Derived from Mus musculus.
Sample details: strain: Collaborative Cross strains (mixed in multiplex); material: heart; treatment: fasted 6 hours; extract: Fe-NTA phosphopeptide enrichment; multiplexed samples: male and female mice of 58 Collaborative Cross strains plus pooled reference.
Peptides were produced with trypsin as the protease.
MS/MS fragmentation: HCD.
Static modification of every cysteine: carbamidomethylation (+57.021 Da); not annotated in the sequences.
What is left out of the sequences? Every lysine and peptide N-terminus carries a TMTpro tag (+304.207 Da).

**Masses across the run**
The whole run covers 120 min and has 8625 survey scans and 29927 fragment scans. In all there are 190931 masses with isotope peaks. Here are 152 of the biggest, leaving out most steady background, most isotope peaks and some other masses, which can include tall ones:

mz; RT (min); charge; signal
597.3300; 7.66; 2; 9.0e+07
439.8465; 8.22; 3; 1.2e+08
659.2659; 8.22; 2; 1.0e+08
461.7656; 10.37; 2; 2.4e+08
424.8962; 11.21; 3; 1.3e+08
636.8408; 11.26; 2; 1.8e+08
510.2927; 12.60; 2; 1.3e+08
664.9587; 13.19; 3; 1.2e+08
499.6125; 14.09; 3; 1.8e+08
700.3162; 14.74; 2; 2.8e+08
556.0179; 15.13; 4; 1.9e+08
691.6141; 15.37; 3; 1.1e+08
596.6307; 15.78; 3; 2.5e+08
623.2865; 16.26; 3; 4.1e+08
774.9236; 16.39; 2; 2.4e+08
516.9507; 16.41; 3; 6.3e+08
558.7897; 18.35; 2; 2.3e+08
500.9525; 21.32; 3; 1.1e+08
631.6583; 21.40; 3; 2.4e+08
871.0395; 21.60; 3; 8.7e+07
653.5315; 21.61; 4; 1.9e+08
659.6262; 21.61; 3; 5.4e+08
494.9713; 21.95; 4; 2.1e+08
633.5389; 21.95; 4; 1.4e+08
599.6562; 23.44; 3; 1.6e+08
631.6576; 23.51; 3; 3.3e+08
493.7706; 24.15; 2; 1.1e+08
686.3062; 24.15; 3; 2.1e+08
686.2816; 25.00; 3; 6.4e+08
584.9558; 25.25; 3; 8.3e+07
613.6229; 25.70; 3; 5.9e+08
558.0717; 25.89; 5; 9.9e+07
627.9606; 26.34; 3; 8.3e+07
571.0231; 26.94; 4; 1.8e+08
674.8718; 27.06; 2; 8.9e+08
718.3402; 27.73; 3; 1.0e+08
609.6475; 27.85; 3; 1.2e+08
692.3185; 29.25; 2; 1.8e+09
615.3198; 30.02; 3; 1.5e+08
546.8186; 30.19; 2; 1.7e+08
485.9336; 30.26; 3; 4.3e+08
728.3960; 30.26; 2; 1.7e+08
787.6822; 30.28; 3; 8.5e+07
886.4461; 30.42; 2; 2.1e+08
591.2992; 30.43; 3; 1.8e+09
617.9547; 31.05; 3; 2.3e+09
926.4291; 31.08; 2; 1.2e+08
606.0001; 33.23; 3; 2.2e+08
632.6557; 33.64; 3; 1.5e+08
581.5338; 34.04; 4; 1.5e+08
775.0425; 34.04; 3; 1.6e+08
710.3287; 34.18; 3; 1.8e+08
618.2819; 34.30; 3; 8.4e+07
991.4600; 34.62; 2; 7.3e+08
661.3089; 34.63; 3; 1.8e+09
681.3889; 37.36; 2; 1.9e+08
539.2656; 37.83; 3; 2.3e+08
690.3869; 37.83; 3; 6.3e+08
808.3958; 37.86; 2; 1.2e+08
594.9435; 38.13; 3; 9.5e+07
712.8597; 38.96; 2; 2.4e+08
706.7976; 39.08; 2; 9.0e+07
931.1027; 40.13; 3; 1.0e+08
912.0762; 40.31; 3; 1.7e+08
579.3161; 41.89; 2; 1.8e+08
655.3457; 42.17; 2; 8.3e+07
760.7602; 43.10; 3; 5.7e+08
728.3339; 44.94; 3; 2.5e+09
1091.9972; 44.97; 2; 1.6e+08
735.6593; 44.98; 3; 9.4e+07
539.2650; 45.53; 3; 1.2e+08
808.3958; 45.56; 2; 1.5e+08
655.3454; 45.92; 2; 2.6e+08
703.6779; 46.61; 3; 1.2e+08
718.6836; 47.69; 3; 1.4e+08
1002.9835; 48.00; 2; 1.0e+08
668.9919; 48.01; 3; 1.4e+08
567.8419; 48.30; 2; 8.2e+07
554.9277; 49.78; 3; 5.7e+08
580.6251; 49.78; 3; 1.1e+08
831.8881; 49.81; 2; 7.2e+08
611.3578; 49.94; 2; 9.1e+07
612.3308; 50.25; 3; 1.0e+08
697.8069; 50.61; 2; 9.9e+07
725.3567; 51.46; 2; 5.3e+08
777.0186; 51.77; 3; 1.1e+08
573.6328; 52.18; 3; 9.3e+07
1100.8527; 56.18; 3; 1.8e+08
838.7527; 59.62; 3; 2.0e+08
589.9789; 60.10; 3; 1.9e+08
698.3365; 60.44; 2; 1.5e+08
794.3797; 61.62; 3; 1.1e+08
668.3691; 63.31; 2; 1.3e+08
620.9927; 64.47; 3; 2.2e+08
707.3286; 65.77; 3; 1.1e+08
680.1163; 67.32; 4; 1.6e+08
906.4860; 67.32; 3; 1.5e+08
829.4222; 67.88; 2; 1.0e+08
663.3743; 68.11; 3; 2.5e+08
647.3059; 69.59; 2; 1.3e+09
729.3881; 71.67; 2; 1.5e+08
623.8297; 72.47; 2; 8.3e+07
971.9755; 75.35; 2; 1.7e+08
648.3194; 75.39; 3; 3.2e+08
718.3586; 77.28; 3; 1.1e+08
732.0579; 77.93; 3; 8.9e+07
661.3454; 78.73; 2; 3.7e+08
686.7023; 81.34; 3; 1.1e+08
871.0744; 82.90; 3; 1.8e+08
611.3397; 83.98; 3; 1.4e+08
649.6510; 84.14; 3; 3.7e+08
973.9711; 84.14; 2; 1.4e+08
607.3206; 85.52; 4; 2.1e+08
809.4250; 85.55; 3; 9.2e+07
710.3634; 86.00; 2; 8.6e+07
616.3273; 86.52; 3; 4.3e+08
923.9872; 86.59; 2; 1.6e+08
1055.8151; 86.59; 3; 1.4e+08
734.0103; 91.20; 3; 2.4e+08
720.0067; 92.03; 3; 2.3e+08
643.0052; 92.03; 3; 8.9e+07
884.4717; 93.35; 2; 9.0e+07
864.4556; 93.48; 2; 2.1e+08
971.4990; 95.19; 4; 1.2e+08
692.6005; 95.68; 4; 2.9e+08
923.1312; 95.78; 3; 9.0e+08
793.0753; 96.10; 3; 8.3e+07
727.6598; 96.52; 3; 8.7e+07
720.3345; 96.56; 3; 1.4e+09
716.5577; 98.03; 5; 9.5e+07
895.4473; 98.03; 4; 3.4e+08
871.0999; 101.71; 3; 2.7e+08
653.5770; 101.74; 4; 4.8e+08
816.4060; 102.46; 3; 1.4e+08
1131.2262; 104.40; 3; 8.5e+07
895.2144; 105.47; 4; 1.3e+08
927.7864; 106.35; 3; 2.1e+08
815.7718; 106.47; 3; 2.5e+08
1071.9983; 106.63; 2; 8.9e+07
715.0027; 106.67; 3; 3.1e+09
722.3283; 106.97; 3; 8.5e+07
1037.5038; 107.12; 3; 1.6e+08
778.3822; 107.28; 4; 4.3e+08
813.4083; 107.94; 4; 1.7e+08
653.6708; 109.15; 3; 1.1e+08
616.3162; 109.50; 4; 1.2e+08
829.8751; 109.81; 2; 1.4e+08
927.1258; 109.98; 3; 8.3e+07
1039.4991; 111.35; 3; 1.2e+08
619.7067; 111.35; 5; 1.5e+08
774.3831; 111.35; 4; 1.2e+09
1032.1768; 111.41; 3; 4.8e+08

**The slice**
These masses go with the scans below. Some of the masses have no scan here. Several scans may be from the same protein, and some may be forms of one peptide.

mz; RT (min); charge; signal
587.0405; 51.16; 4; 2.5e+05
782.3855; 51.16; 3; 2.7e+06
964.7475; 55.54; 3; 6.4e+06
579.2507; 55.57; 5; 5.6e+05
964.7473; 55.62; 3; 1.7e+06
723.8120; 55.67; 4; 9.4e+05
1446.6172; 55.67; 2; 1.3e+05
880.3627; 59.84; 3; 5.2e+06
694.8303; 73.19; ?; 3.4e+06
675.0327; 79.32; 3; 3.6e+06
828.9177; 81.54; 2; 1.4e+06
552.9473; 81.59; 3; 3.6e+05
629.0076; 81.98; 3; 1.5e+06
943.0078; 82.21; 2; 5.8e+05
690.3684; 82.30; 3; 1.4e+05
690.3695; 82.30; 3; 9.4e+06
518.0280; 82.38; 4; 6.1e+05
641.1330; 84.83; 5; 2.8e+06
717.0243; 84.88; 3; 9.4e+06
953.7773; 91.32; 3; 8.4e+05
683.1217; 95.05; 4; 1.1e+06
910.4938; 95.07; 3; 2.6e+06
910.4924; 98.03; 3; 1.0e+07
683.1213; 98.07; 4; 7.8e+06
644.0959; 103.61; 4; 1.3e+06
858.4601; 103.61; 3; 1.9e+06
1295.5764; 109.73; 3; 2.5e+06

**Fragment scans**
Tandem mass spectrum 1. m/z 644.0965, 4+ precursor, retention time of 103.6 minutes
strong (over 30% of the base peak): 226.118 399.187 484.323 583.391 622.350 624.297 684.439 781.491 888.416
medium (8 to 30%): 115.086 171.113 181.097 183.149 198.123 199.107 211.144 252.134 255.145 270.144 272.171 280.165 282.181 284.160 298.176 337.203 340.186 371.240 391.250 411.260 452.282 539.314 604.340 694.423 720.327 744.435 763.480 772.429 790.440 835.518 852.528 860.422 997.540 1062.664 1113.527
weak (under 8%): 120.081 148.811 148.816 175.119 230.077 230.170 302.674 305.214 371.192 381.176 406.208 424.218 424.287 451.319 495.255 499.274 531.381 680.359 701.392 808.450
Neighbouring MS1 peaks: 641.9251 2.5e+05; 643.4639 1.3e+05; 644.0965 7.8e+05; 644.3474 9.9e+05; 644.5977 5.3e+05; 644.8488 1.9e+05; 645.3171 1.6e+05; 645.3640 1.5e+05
Proposed sequence: FST(ph)PAPQPTAEPLAPTVLVPR (prob. 95%)
Fragment ions:
y1 +R	175.12
y2 +P	272.17
y3 +V	371.24
y4 +L	484.32
y5 +V	583.39
y6 +T	684.44
y7 +P	781.49
y7²⁺	391.25
y8 +A	852.53
y10 +PL	1062.66
b1 +F	452.28
b2 +S	539.31
b3 +T(ph)	720.33
b5 +PA	888.42
b7 +PQ	1113.53
y2-NH3	255.15
y7-H2O	763.48
b3-H3PO4	622.35
b5-H3PO4	790.44
a1	424.29
a5	860.42
int. PT-CO	171.11
int. PT-H2O	181.10
int. PL-CO	183.15
int. PQ-CO	198.12
int. PT	199.11
int. PL	211.14
int. PQ	226.12
int. PTA-H2O	252.13
int. PTA	270.14
int. PTV-H2O	280.17
int. PLA	282.18
int. PTV	298.18
int. EPL	340.19
int. PTAE	399.19
int. PTVL	411.26
int. PQPT	424.22
int. PQPTA	495.26
int. PQPTAE	624.30
imm(F)	120.08
whole tag	305.21

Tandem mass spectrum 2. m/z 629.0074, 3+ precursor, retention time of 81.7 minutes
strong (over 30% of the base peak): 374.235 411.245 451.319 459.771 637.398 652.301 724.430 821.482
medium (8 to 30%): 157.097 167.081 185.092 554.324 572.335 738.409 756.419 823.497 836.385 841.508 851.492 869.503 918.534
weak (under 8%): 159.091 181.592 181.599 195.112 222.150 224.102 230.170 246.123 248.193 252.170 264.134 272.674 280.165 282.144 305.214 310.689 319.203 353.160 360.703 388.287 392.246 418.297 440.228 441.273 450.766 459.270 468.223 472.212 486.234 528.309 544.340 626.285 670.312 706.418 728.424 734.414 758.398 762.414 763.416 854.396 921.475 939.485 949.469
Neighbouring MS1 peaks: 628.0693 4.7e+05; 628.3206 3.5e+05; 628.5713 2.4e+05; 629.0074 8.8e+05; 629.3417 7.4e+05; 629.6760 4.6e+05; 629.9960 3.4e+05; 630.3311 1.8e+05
Proposed sequence: S(ph)PTPSLPPSWK (prob. 90%); alternatively SPT(ph)PSLPPSWK (prob. 10%)
These differ only in where the modification sits.
Fragment ions (first sequence):
y1 +K	451.32
y2 +W	637.40
y2²⁺	319.20
y3 +S	724.43
y4 +P	821.48
y4²⁺	411.25
y5 +P	918.53
y5²⁺	459.77
b1 +S(ph)	472.21
b3 +PT	670.31
b5 +PS	854.40
y2-NH3²⁺	310.69
y3-H2O	706.42
y5-H2O²⁺	450.77
b3-H3PO4	572.34
b3-H2O	652.30
b5-H3PO4	756.42
b5-H2O	836.39
b6-H3PO4	869.50
b6-H2O	949.47
int. PS-CO	157.10
int. PS-H2O	167.08
int. PS	185.09
int. PP	195.11
int. PPS-H2O	264.13
int. PPS	282.14
int. PPSW	468.22
imm(W)	159.09
whole tag	305.21

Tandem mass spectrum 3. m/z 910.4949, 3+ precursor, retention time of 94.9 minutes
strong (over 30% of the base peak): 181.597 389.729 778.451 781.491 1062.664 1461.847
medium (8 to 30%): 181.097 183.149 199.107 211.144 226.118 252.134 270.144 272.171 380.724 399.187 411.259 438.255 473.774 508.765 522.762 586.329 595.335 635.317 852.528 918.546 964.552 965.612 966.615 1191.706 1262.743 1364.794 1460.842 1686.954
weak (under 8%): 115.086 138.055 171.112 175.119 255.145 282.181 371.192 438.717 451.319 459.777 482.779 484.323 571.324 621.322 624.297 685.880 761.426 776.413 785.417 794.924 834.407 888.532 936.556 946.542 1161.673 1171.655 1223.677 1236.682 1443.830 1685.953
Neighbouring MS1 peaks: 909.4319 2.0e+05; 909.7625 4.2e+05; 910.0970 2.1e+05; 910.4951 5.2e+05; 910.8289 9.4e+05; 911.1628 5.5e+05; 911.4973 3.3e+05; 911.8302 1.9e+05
Relative to scan 1, this peptide measures about 156.11 Da heavier. The peaks in common include that scan's y1, y2, y4, y7, y8 and y10.
Proposed sequence: RFST(ph)PAPQPTAEPLAPTVLVPR (prob. 90%); alternatively RFS(ph)TPAPQPTAEPLAPTVLVPR (prob. 10%)
These differ only in where the modification sits.
Fragment ions (first sequence):
y1 +R	175.12
y2 +P	272.17
y4 +LV	484.32
y7 +PTV	781.49
y8 +A	852.53
y9 +L	965.61
y10 +P	1062.66
y11 +E	1191.71
y12 +A	1262.74
y14 +PT	1460.84
y16 +PQ	1685.95
b4²⁺	438.72
b6²⁺ +PA	522.76
b8²⁺ +PQ	635.32
b12²⁺	834.41
y2-NH3	255.15
y14-NH3	1443.83
b4-H3PO4	778.45
b4-H3PO4²⁺	389.73
b5-H3PO4²⁺	438.26
b6-H3PO4	946.54
b6-H3PO4²⁺	473.77
b8-H3PO4	1171.66
b8-H3PO4²⁺	586.33
b12-H3PO4²⁺	785.42
int. PT-CO	171.11
int. PT-H2O	181.10
int. PL-CO	183.15
int. PT	199.11
int. PL	211.14
int. PQ	226.12
int. PTA-H2O	252.13
int. PTA	270.14
int. PLA	282.18
int. PTAE	399.19
int. PTVL	411.26
int. PQPTAE	624.30
y9 iso1	966.62
y14 iso1	1461.85
y16 iso1	1686.95

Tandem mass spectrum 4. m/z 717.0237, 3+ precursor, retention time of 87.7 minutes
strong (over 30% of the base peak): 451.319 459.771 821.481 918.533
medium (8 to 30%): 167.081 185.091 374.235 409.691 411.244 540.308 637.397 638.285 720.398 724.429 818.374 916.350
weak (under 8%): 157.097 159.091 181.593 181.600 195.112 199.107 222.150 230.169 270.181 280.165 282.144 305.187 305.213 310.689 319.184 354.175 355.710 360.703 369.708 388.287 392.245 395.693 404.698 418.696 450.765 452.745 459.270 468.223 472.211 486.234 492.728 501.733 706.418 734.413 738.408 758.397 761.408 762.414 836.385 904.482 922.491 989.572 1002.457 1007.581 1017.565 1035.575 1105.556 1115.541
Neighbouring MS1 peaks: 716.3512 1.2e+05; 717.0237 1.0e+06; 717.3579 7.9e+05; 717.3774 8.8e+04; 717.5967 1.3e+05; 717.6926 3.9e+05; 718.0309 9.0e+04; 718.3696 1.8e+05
Compared with scan 2, the neutral mass is about 264.05 Da heavier. Shared peaks include scan 2's b1, y1, y2, y3, y4, y4²⁺, y5 and y5²⁺.
Proposed sequence: S(ph)PS(ph)PTPSLPPSWK (prob. 98%)
Fragment ions:
y1 +K	451.32
y2 +W	637.40
y3 +S	724.43
y4 +P	821.48
y4²⁺	411.24
y5 +P	918.53
y5²⁺	459.77
b1 +S(ph)	472.21
y2-NH3²⁺	310.69
y3-H2O	706.42
y5-H2O²⁺	450.77
b3-H3PO4	638.29
b5-H3PO4	836.39
b5-H2O	916.35
int. PS-CO	157.10
int. PS-H2O	167.08
int. PS	185.09
int. PP	195.11
int. PT	199.11
int. PPS	282.14
int. PPSW	468.22
imm(W)	159.09
whole tag	305.21

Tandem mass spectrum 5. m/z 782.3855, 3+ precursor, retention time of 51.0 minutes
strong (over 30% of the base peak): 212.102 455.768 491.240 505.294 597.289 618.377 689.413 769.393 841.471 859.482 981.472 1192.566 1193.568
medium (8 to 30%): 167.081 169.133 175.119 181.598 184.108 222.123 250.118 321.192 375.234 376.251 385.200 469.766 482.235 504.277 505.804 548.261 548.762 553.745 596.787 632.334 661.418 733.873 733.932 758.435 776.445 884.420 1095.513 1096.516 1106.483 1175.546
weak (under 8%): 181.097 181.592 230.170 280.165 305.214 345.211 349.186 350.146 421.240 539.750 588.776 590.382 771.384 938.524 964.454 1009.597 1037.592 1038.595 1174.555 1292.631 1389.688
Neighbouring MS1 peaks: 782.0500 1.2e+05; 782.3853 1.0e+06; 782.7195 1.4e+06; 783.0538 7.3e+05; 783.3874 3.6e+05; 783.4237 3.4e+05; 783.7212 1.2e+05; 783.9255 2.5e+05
Proposed sequence: AELAST(ph)PVPNPDHQESLR (prob. 98%)
Fragment ions:
y1 +R	175.12
y3 +SL	375.23
y4 +E	504.28
y5 +Q	632.33
y6 +H	769.39
y6²⁺	385.20
y7 +D	884.42
y8 +P	981.47
y8²⁺	491.24
y9 +N	1095.51
y9²⁺	548.26
y10 +P	1192.57
y10²⁺	596.79
b1 +A	376.25
b2 +E	505.29
b3 +L	618.38
b4 +A	689.41
b5 +S	776.45
y8-NH3	964.45
y8-H2O²⁺	482.24
y9-NH3²⁺	539.75
y10-H2O	1174.56
y10-NH3	1175.55
b5-H2O	758.44
b6-H3PO4	859.48
a3	590.38
a4	661.42
int. PN-CO	184.11
int. PN	212.10
int. PDH	350.15
whole tag	305.21
y9²⁺ iso1	548.76
y10²⁺ iso1	597.29
y9 iso1	1096.52
y10 iso1	1193.57

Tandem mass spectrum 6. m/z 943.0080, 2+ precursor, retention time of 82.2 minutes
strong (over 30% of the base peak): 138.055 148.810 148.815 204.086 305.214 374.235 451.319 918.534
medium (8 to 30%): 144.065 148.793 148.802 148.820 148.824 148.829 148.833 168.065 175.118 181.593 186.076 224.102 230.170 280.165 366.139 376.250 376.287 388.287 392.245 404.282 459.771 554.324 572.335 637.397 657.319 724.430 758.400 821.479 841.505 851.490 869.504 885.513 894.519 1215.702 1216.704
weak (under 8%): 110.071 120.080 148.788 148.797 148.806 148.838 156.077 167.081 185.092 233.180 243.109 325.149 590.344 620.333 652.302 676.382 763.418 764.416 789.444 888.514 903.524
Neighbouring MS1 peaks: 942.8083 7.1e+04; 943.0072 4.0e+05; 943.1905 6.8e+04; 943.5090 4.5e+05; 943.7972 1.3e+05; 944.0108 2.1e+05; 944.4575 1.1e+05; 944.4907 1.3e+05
Same neutral mass as scan 2, in a different charge state and at about the same time. The peaks in common include that scan's y1, y2, y3, y4, y5 and y5²⁺.
Proposed sequence: S(ph)PTPSLPPSWK (prob. 70%); alternatively SPT(ph)PSLPPSWK (prob. 25%)
These differ only in where the modification sits.
Fragment ions (first sequence):
y1 +K	451.32
y2 +W	637.40
y3 +S	724.43
y4 +P	821.48
y5 +P	918.53
y5²⁺	459.77
y8 +PSL	1215.70
b3-H3PO4	572.34
b3-H2O	652.30
b6-H3PO4	869.50
whole tag	305.21

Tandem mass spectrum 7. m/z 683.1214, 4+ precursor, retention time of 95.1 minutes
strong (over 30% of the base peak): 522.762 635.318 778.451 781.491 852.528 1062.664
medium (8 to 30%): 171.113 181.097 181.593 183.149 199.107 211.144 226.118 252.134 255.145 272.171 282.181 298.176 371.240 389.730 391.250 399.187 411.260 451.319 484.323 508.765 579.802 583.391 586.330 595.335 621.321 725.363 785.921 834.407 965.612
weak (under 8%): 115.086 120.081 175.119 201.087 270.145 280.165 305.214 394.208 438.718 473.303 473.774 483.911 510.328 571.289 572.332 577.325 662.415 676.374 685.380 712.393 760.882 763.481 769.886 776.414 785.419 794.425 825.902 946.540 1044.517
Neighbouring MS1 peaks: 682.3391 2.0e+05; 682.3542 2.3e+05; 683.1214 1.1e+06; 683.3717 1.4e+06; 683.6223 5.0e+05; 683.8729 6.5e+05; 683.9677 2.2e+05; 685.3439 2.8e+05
Same neutral mass as scan 3, in a different charge state and at about the same time. Recurring here: scan 3's b12²⁺, y1, y2, y4, y7, y8, y9 and y10.
Proposed sequence: RFST(ph)PAPQPTAEPLAPTVLVPR (prob. 65%); alternatively RFS(ph)TPAPQPTAEPLAPTVLVPR (prob. 30%)
These differ only in where the modification sits.
Fragment ions (first sequence):
y1 +R	175.12
y2 +P	272.17
y3 +V	371.24
y4 +L	484.32
y5 +V	583.39
y7 +PT	781.49
y7²⁺	391.25
y8 +A	852.53
y9 +L	965.61
y10 +P	1062.66
b4²⁺	438.72
b6 +PA	1044.52
b6²⁺	522.76
b7²⁺ +P	571.29
b8²⁺ +Q	635.32
b11²⁺ +PTA	769.89
b12²⁺ +E	834.41
y2-NH3	255.15
y7-H2O	763.48
b4-H3PO4	778.45
b4-H3PO4²⁺	389.73
b6-H3PO4	946.54
b6-H3PO4²⁺	473.77
b8-H3PO4²⁺	586.33
b10-H3PO4²⁺	685.38
b10-H2O²⁺	725.36
b11-H2O²⁺	760.88
b12-H3PO4²⁺	785.42
b12-NH3²⁺	825.90
int. PT-CO	171.11
int. PT-H2O	181.10
int. PL-CO	183.15
int. PT	199.11
int. AE	201.09
int. PL	211.14
int. PQ	226.12
int. PTA-H2O	252.13
int. PTA	270.15
int. PTV-H2O	280.17
int. PLA	282.18
int. PTV	298.18
int. PAPQ	394.21
int. PTAE	399.19
int. PTVL	411.26
int. PTVLV	510.33
imm(F)	120.08
whole tag	305.21
b12-H3PO4²⁺ iso1	785.92

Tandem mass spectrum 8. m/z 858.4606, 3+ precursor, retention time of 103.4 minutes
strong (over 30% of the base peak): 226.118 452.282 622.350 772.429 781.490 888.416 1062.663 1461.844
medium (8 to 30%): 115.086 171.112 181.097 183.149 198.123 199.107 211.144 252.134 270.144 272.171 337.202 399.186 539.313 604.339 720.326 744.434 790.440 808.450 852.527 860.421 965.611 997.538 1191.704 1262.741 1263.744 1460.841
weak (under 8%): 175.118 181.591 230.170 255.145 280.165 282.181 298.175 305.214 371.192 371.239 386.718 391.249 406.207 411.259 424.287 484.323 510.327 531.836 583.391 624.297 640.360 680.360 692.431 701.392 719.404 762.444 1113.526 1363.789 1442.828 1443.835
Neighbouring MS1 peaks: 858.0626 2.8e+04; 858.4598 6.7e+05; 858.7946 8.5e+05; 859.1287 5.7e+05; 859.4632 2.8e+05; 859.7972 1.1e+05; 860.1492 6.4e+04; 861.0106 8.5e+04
The same neutral mass as scan 1, in a different charge state and at about the same time. The peaks in common include scan 1's y2, y3, y4, y5, y7, y7²⁺, y8 and y10.
Proposed sequence: FST(ph)PAPQPTAEPLAPTVLVPR (prob. 98%)
Fragment ions:
y1 +R	175.12
y2 +P	272.17
y3 +V	371.24
y4 +L	484.32
y5 +V	583.39
y7 +PT	781.49
y7²⁺	391.25
y8 +A	852.53
y9 +L	965.61
y10 +P	1062.66
y10²⁺	531.84
y11 +E	1191.70
y12 +A	1262.74
y13 +T	1363.79
y14 +P	1460.84
b1 +F	452.28
b2 +S	539.31
b3 +T(ph)	720.33
b5 +PA	888.42
b7 +PQ	1113.53
y2-NH3	255.15
y14-H2O	1442.83
b3-H3PO4	622.35
b4-H3PO4	719.40
b5-H3PO4	790.44
a1	424.29
a5	860.42
int. PT-CO	171.11
int. PT-H2O	181.10
int. PL-CO	183.15
int. PQ-CO	198.12
int. PT	199.11
int. PL	211.14
int. PQ	226.12
int. PTA-H2O	252.13
int. PTA	270.14
int. PTV-H2O	280.17
int. PLA	282.18
int. PTV	298.18
int. PTAE	399.19
int. PTVL	411.26
int. PTVLV	510.33
int. PQPTAE	624.30
whole tag	305.21
y12 iso1	1263.74
y14-H2O iso1	1443.84
y14 iso1	1461.84

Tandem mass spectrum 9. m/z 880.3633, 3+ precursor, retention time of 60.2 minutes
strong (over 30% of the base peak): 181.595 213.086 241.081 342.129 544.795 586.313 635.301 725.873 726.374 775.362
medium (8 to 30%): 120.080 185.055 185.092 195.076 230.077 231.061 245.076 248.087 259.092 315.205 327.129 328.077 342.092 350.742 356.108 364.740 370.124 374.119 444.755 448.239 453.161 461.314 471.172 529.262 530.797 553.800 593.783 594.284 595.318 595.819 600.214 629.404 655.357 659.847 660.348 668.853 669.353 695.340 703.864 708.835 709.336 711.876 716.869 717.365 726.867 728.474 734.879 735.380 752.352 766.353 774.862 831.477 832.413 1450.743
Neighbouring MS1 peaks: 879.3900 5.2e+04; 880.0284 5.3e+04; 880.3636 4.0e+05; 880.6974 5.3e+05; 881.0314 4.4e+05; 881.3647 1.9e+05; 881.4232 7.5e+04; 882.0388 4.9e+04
Proposed sequence: RVS(ph)VCAETFNPDEEEEDND (prob. 99%)
Fragment ions:
y2 +ND	248.09
b1 +R	461.31
b6²⁺	529.26
b7²⁺ +E	593.78
b10²⁺ +TFN	774.86
y2-H2O	230.08
y2-NH3	231.06
b3-H3PO4	629.40
b3-H3PO4²⁺	315.21
b4-H3PO4	728.47
b4-H3PO4²⁺	364.74
b5-H3PO4²⁺	444.76
b7-H3PO4²⁺	544.80
b8-H3PO4²⁺	595.32
b8-H2O²⁺	635.30
b9-H3PO4²⁺	668.85
b9-H2O²⁺	708.84
b10-H3PO4	1450.74
b10-H3PO4²⁺	725.87
b10-NH3²⁺	766.35
int. NPD	327.13
int. PDE	342.13
int. DEE-H2O	356.11
int. DEE	374.12
int. PDEE	471.17
int. PDEEE	600.21
imm(F)	120.08
b7²⁺ iso1	594.28
b8-H3PO4²⁺ iso1	595.82
b9-H3PO4²⁺ iso1	669.35
b9-H2O²⁺ iso1	709.34
b10-H3PO4²⁺ iso1	726.37
b10²⁺ iso1	775.36

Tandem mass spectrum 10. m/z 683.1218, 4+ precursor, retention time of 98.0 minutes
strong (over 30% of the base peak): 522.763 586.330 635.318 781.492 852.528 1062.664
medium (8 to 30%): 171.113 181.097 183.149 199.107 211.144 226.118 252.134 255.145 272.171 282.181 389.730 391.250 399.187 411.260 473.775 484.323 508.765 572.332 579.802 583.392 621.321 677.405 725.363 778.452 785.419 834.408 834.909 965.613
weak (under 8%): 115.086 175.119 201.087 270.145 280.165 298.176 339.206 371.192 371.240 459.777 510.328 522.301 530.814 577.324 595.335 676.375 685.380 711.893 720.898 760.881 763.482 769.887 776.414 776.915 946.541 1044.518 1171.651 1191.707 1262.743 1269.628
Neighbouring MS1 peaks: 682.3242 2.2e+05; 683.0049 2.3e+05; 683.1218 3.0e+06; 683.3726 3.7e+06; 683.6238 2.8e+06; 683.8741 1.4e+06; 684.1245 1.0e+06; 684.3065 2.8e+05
The same neutral mass as scan 3, in a different charge state, but 3 min later. A modification may sit on another residue here, which would move the fragments between the two sites. Shared peaks include scan 3's y2, y4, y7, y8, y9, y10, y11 and y12.
Proposed sequence: RFS(ph)TPAPQPTAEPLAPTVLVPR (prob. 85%); alternatively RFST(ph)PAPQPTAEPLAPTVLVPR (prob. 15%)
These differ only in where the modification sits.
Fragment ions (first sequence):
y1 +R	175.12
y2 +P	272.17
y3 +V	371.24
y4 +L	484.32
y5 +V	583.39
y7 +PT	781.49
y7²⁺	391.25
y8 +A	852.53
y9 +L	965.61
y10 +P	1062.66
y11 +E	1191.71
y12 +A	1262.74
b6	1044.52
b6²⁺	522.76
b8 +PQ	1269.63
b8²⁺	635.32
b11²⁺ +PTA	769.89
b12²⁺ +E	834.41
y2-NH3	255.15
y7-H2O	763.48
b3-H3PO4	677.41
b3-H3PO4²⁺	339.21
b4-H3PO4	778.45
b4-H3PO4²⁺	389.73
b6-H3PO4	946.54
b6-H3PO4²⁺	473.78
b7-H3PO4²⁺	522.30
b8-H3PO4	1171.65
b8-H3PO4²⁺	586.33
b10-H3PO4²⁺	685.38
b10-H2O²⁺	725.36
b11-H3PO4²⁺	720.90
b11-H2O²⁺	760.88
b12-H3PO4²⁺	785.42
int. TP-CO	171.11
int. TP-H2O	181.10
int. PL-CO	183.15
int. TP	199.11
int. AE	201.09
int. PL	211.14
int. PQ	226.12
int. TPA-H2O	252.13
int. TPA	270.15
int. PTV-H2O	280.17
int. PLA	282.18
int. PTV	298.18
int. PTAE	399.19
int. PTVL	411.26
int. PTVLV	510.33
b12²⁺ iso1	834.91

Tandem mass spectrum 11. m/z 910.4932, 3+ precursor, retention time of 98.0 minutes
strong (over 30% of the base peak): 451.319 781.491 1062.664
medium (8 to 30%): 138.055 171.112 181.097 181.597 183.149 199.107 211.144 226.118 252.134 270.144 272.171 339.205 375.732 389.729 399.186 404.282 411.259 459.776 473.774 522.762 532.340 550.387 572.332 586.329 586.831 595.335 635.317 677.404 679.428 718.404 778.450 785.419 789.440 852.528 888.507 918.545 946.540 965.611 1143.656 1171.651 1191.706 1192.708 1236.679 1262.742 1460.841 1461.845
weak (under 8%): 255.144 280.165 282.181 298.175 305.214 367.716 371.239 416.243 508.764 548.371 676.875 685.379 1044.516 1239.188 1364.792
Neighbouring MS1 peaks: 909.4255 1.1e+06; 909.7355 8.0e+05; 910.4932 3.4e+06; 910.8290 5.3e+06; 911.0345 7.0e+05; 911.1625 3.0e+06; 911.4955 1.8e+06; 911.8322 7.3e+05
The same neutral mass as scan 10, at another charge and at about the same time. Shared peaks include that scan's y2, y3, y7, y8, y9, y10, y11 and y12.
Proposed sequence: RFS(ph)TPAPQPTAEPLAPTVLVPR (prob. 85%); alternatively RFST(ph)PAPQPTAEPLAPTVLVPR (prob. 15%)
These differ only in where the modification sits.
Fragment ions (first sequence):
y2 +PR	272.17
y3 +V	371.24
y7	781.49
y8 +A	852.53
y9 +L	965.61
y10 +P	1062.66
y11 +E	1191.71
y12 +A	1262.74
y14 +PT	1460.84
b6	1044.52
b6²⁺	522.76
b8²⁺ +PQ	635.32
y2-NH3	255.14
b3-H3PO4	677.40
b3-H3PO4²⁺	339.21
b4-H3PO4	778.45
b4-H3PO4²⁺	389.73
b6-H3PO4	946.54
b6-H3PO4²⁺	473.77
b8-H3PO4	1171.65
b8-H3PO4²⁺	586.33
b10-H3PO4²⁺	685.38
b12-H3PO4²⁺	785.42
int. TP-CO	171.11
int. TP-H2O	181.10
int. PL-CO	183.15
int. TP	199.11
int. PL	211.14
int. PQ	226.12
int. TPA-H2O	252.13
int. TPA	270.14
int. PTV-H2O	280.17
int. PLA	282.18
int. PTV	298.18
int. PTAE	399.19
int. PTVL	411.26
whole tag	305.21
b8-H3PO4²⁺ iso1	586.83
y11 iso1	1192.71
y14 iso1	1461.85

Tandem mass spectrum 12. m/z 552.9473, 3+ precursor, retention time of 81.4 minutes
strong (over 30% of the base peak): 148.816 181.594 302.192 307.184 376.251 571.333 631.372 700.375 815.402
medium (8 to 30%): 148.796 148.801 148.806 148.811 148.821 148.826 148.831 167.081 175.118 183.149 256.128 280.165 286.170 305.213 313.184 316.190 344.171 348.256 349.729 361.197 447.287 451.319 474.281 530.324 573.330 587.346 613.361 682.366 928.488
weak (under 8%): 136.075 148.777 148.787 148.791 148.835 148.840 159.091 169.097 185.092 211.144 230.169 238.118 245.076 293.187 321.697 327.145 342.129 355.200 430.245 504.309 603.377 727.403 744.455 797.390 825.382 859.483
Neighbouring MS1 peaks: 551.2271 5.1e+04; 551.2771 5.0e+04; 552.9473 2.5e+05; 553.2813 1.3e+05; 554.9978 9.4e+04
Proposed sequence: AAT(ph)TLDEPIWR (prob. 80%); alternatively AATT(ph)LDEPIWR (prob. 15%)
These differ only in where the modification sits.
Fragment ions (first sequence):
y1 +R	175.12
y2 +W	361.20
y3 +I	474.28
y4 +P	571.33
y4²⁺	286.17
y5 +E	700.38
y6 +D	815.40
y7 +L	928.49
b1 +A	376.25
b2 +A	447.29
y2-NH3	344.17
y5-H2O	682.37
y6-H2O	797.39
b3-H3PO4	530.32
b4-H3PO4	631.37
b5-H3PO4	744.46
b6-H3PO4	859.48
a1	348.26
int. PI-CO	183.15
int. PI	211.14
int. DE	245.08
int. DEP	342.13
imm(W)	159.09
whole tag	305.21

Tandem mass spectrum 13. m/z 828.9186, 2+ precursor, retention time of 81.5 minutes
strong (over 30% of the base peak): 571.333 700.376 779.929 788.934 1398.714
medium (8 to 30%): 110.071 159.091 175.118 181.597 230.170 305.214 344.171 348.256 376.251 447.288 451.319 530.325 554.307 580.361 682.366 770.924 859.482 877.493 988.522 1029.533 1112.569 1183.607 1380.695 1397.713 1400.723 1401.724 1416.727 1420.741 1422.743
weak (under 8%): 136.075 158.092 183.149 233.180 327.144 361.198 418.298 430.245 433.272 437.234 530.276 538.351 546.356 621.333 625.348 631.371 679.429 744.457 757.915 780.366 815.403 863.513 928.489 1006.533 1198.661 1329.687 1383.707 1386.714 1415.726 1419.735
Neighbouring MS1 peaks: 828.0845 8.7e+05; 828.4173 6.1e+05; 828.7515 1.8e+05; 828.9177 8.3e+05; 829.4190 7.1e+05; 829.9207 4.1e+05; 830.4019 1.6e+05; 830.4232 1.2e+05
Proposed sequence: AAT(ph)TLDEPIWR (prob. 98%)
Fragment ions:
y1 +R	175.12
y2 +W	361.20
y4 +PI	571.33
y5 +E	700.38
y6 +D	815.40
y7 +L	928.49
y8 +T	1029.53
b1 +A	376.25
b2 +A	447.29
y1-NH3	158.09
y2-NH3	344.17
y4-NH3	554.31
y5-H2O	682.37
y9-H3PO4	1112.57
y10-H3PO4	1183.61
b3-H3PO4	530.33
b4-H3PO4	631.37
b5-H3PO4	744.46
b6-H3PO4	859.48
b7-H3PO4	988.52
b9-H3PO4	1198.66
a1	348.26
p-H3PO4²⁺	779.93
imm(W)	159.09
whole tag	305.21

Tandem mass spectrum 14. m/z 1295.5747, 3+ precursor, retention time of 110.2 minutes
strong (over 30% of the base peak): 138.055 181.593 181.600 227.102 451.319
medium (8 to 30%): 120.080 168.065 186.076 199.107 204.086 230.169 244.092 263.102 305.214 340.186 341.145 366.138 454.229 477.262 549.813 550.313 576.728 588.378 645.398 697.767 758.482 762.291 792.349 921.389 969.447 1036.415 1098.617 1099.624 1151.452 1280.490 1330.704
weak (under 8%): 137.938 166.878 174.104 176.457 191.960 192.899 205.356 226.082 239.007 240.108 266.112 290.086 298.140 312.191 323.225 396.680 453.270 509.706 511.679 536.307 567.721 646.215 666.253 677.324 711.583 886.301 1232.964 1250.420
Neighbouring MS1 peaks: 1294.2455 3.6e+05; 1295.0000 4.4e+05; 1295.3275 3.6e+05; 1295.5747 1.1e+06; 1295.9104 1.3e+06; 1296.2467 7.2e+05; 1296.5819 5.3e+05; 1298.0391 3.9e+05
Proposed sequence: unidentified

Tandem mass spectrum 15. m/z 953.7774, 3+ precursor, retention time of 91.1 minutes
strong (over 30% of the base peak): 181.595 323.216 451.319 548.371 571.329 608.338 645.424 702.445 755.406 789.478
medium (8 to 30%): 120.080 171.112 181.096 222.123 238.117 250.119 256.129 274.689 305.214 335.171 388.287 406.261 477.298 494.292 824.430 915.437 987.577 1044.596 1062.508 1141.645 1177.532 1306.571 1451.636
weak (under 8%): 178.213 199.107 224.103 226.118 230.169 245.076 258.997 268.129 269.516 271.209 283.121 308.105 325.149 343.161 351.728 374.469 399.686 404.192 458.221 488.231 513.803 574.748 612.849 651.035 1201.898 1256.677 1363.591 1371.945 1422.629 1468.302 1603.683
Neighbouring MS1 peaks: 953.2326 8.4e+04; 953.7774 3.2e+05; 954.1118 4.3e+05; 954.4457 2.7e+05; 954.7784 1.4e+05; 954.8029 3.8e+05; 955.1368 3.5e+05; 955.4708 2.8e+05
Proposed sequence: TAMFCFDEGSST(ph)PGPTSGPPK (prob. 55%); alternatively TAMFCFDEGS(ph)STPGPTSGPPK (prob. 20%); alternatively TAMFCFDEGSS(ph)TPGPTSGPPK (prob. 20%)
These differ only in where the modification sits.
Fragment ions (first sequence):
y1 +K	451.32
y2 +P	548.37
y2²⁺	274.69
y3 +P	645.42
y3²⁺	323.22
y4 +G	702.45
y4²⁺	351.73
y5 +S	789.48
y7 +PT	987.58
y7²⁺	494.29
y8 +G	1044.60
y9 +P	1141.65
y9²⁺	571.33
b1 +T	406.26
b2 +A	477.30
b3 +M	608.34
b4 +F	755.41
b5 +C	915.44
b6 +F	1062.51
b7 +D	1177.53
b8 +E	1306.57
b9 +G	1363.59
y8-H2O²⁺	513.80
y10-H3PO4²⁺	612.85
int. PT-CO	171.11
int. PT-H2O	181.10
int. PT	199.11
int. GPT-H2O	238.12
int. DE	245.08
int. GPT	256.13
int. FC	308.11
int. GPTS	343.16
imm(F)	120.08
whole tag	305.21

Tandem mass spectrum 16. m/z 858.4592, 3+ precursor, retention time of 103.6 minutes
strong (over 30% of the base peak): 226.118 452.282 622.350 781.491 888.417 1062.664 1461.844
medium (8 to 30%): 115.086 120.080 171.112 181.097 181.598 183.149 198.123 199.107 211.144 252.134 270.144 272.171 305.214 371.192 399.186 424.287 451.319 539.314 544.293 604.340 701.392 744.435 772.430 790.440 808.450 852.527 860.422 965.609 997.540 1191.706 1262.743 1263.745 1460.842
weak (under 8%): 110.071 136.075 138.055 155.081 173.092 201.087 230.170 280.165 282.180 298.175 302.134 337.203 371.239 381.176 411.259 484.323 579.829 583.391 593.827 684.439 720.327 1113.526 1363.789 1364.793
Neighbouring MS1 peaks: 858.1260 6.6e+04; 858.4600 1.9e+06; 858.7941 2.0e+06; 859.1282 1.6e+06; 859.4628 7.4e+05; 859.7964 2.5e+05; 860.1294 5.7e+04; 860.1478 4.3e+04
Same neutral mass as scan 1, in a different charge state and at about the same time. Shared peaks include scan 1's y2, y3, y4, y5, y6, y7, y8 and y10.
Proposed sequence: FST(ph)PAPQPTAEPLAPTVLVPR (prob. 98%)
Fragment ions:
y2 +PR	272.17
y3 +V	371.24
y4 +L	484.32
y5 +V	583.39
y6 +T	684.44
y7 +P	781.49
y8 +A	852.53
y9 +L	965.61
y10 +P	1062.66
y11 +E	1191.71
y12 +A	1262.74
y13 +T	1363.79
y14 +P	1460.84
b1 +F	452.28
b2 +S	539.31
b3 +T(ph)	720.33
b5 +PA	888.42
b7 +PQ	1113.53
b3-H3PO4	622.35
b5-H3PO4	790.44
a1	424.29
a5	860.42
int. TA-H2O	155.08
int. PT-CO	171.11
int. TA	173.09
int. PT-H2O	181.10
int. PL-CO	183.15
int. PQ-CO	198.12
int. PT	199.11
int. AE	201.09
int. PL	211.14
int. PQ	226.12
int. PTA-H2O	252.13
int. PTA	270.14
int. PTV-H2O	280.17
int. PLA	282.18
int. PTV	298.18
int. TAE	302.13
int. PTAE	399.19
int. PTVL	411.26
imm(F)	120.08
whole tag	305.21
y12 iso1	1263.75
y13 iso1	1364.79
y14 iso1	1461.84

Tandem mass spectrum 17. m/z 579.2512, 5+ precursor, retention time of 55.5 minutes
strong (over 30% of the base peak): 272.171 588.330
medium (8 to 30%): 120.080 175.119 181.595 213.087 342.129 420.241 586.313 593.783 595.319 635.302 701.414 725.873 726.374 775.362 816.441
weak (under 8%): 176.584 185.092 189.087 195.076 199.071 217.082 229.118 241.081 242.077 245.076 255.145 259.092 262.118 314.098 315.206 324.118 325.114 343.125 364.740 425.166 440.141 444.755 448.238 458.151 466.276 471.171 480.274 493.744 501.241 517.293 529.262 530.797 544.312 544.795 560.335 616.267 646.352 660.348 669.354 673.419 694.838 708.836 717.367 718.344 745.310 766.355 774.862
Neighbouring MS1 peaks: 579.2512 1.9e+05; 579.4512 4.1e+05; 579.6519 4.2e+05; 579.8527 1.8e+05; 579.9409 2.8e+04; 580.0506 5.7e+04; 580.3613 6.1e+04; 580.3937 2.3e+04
Compared with scan 9, the neutral mass is about 253.15 Da heavier. Recurring here: scan 9's b6²⁺, b7²⁺ and b10²⁺. Shifted by that mass: scan 9's y2 to 501.24 (y4 here).
Proposed sequence: RVS(ph)VCAETFNPDEEEEDNDPR (prob. 99%)
Fragment ions:
y1 +R	175.12
y2 +P	272.17
y4 +ND	501.24
y5 +D	616.27
y6 +E	745.31
b5²⁺	493.74
b6²⁺ +A	529.26
b7²⁺ +E	593.78
b10²⁺ +TFN	774.86
y2-NH3	255.15
b3-H3PO4²⁺	315.21
b4-H3PO4²⁺	364.74
b5-H3PO4²⁺	444.76
b6-H3PO4²⁺	480.27
b7-H3PO4²⁺	544.80
b8-H3PO4²⁺	595.32
b8-H2O²⁺	635.30
b9-H2O²⁺	708.84
b10-H3PO4²⁺	725.87
b10-NH3²⁺	766.36
int. PD-CO	185.09
int. PD	213.09
int. DE-CO	217.08
int. EE-H2O	241.08
int. DE	245.08
int. EE	259.09
int. FN	262.12
int. PDE-H2O	324.12
int. PDE	342.13
int. PDEE	471.17
imm(F)	120.08
b10-H3PO4²⁺ iso1	726.37
b10²⁺ iso1	775.36

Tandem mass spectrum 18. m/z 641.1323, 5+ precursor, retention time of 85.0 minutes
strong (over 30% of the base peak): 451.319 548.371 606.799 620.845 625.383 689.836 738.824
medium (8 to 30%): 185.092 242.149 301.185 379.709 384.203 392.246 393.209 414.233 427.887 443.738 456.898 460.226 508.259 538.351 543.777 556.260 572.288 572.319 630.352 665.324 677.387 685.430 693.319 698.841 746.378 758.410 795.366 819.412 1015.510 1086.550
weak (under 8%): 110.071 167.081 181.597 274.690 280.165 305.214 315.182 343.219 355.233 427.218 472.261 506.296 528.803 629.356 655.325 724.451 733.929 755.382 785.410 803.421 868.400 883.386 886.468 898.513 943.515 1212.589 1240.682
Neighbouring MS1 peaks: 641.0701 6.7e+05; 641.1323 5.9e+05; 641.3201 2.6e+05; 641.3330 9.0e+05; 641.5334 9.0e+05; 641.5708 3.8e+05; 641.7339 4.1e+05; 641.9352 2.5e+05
Proposed sequence: TSHQQEAGS(ph)PSLQLLPSIEEHPK (prob. 98%)
Fragment ions:
y1 +K	451.32
y2 +P	548.37
y2²⁺	274.69
y3 +H	685.43
y3²⁺	343.22
y5 +EE	943.52
y5²⁺	472.26
y6²⁺ +I	528.80
y7²⁺ +S	572.32
y8 +P	1240.68
y8²⁺	620.85
y8³⁺	414.23
y9²⁺ +L	677.39
y10²⁺ +L	733.93
b3 +TSH	630.35
b4 +Q	758.41
b4²⁺	379.71
b5 +Q	886.47
b5²⁺	443.74
b6 +E	1015.51
b6²⁺	508.26
b7 +A	1086.55
b7²⁺	543.78
b8²⁺ +G	572.29
b13²⁺	868.40
b9-H3PO4	1212.59
b9-H3PO4²⁺	606.80
b10-H3PO4²⁺	655.33
b11-H3PO4²⁺	698.84
b11-H2O²⁺	738.82
b12-H3PO4²⁺	755.38
b12-H2O²⁺	795.37
b13-H3PO4²⁺	819.41
int. PS-H2O	167.08
int. PS	185.09
int. LQ	242.15
int. LQL	355.23
int. PSIE	427.22
int. PSIEE	556.26
int. PSIEEH	693.32
imm(H)	110.07
whole tag	305.21

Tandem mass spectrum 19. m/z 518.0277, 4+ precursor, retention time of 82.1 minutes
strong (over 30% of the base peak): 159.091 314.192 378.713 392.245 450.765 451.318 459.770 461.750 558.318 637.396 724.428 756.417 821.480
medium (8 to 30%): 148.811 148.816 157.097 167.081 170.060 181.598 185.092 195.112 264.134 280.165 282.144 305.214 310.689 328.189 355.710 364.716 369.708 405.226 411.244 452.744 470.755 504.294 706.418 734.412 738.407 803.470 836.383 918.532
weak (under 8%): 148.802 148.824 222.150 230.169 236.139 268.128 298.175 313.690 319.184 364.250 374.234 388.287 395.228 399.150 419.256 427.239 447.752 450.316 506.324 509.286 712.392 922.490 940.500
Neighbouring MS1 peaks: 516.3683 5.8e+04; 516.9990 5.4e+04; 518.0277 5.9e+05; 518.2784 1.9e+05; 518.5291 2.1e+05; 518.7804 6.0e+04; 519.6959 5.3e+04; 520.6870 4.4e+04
Compared with scan 4, this peptide measures about 79.97 Da lighter. Recurring here: that scan's y1, y2, y3, y4, y4²⁺, y5 and y5²⁺. Moved by the same mass: that scan's b1 to 392.25.
Proposed sequence: SPS(ph)PTPSLPPSWK (prob. 95%)
Fragment ions:
y1 +K	451.32
y2 +W	637.40
y3 +S	724.43
y4 +P	821.48
y4²⁺	411.24
y5 +P	918.53
y5²⁺	459.77
b1 +S	392.25
y2-NH3²⁺	310.69
y3-H2O	706.42
y4-H2O	803.47
y5-H2O²⁺	450.77
b3-H3PO4	558.32
b5-H3PO4	756.42
b5-H2O	836.38
b7-H3PO4	940.50
a1	364.25
int. PS-CO	157.10
int. PS-H2O	167.08
int. PS	185.09
int. PP	195.11
int. PPS-H2O	264.13
int. PSL-H2O	280.17
int. PPS	282.14
int. PSL	298.18
int. PSLP	395.23
imm(W)	159.09
whole tag	305.21

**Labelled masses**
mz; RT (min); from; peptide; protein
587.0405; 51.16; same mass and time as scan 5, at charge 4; AELAST(ph)PVPNPDHQESLR; Synpo2l
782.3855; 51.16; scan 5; AELAST(ph)PVPNPDHQESLR; Synpo2l
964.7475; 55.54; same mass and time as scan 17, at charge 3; RVS(ph)VCAETFNPDEEEEDNDPR; Prkar2a
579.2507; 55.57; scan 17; RVS(ph)VCAETFNPDEEEEDNDPR; Prkar2a
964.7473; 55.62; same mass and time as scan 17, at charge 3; RVS(ph)VCAETFNPDEEEEDNDPR; Prkar2a
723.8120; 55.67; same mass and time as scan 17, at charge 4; RVS(ph)VCAETFNPDEEEEDNDPR; Prkar2a
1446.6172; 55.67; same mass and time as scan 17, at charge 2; RVS(ph)VCAETFNPDEEEEDNDPR; Prkar2a
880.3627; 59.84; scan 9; RVS(ph)VCAETFNPDEEEEDND; Prkar2a
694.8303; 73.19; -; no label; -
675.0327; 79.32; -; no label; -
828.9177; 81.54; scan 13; AAT(ph)TLDEPIWR; Synpo2l
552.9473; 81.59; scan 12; AAT(ph)TLDEPIWR (site uncertain); Synpo2l
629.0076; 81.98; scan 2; S(ph)PTPSLPPSWK (site uncertain); Synpo2l
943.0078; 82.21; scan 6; S(ph)PTPSLPPSWK (site uncertain); Synpo2l
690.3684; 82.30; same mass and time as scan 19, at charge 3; SPS(ph)PTPSLPPSWK; Synpo2l
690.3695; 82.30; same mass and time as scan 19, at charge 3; SPS(ph)PTPSLPPSWK; Synpo2l
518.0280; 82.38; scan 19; SPS(ph)PTPSLPPSWK; Synpo2l
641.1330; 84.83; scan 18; TSHQQEAGS(ph)PSLQLLPSIEEHPK; Mybphl
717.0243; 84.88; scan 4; S(ph)PS(ph)PTPSLPPSWK; Synpo2l
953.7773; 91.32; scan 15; TAMFCFDEGSST(ph)PGPTSGPPK (site uncertain); Synpo2l
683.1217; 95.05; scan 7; RFST(ph)PAPQPTAEPLAPTVLVPR (site uncertain); Synpo2l
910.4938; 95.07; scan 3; RFST(ph)PAPQPTAEPLAPTVLVPR (site uncertain); Synpo2l
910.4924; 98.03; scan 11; RFS(ph)TPAPQPTAEPLAPTVLVPR (site uncertain); Synpo2l
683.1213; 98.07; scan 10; RFS(ph)TPAPQPTAEPLAPTVLVPR (site uncertain); Synpo2l
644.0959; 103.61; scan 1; FST(ph)PAPQPTAEPLAPTVLVPR; Synpo2l
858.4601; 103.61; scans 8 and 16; FST(ph)PAPQPTAEPLAPTVLVPR; Synpo2l
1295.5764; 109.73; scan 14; no label; -

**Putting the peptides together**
- Scans 1, 2, 3, 4, 5, 6, 7, 8, 10, 11, 12, 13, 15, 16 and 19: 7 peptides of Synaptopodin 2-like protein (Synpo2l, Q8BWB1). These scans cover residues 787-799, 859-879 and 888-938 of its 975 residues.
- Scans 9 and 17: 2 peptides of cAMP-dependent protein kinase type II-alpha regulatory subunit (Prkar2a, P12367). These scans cover residues 94-114 of its 401 residues.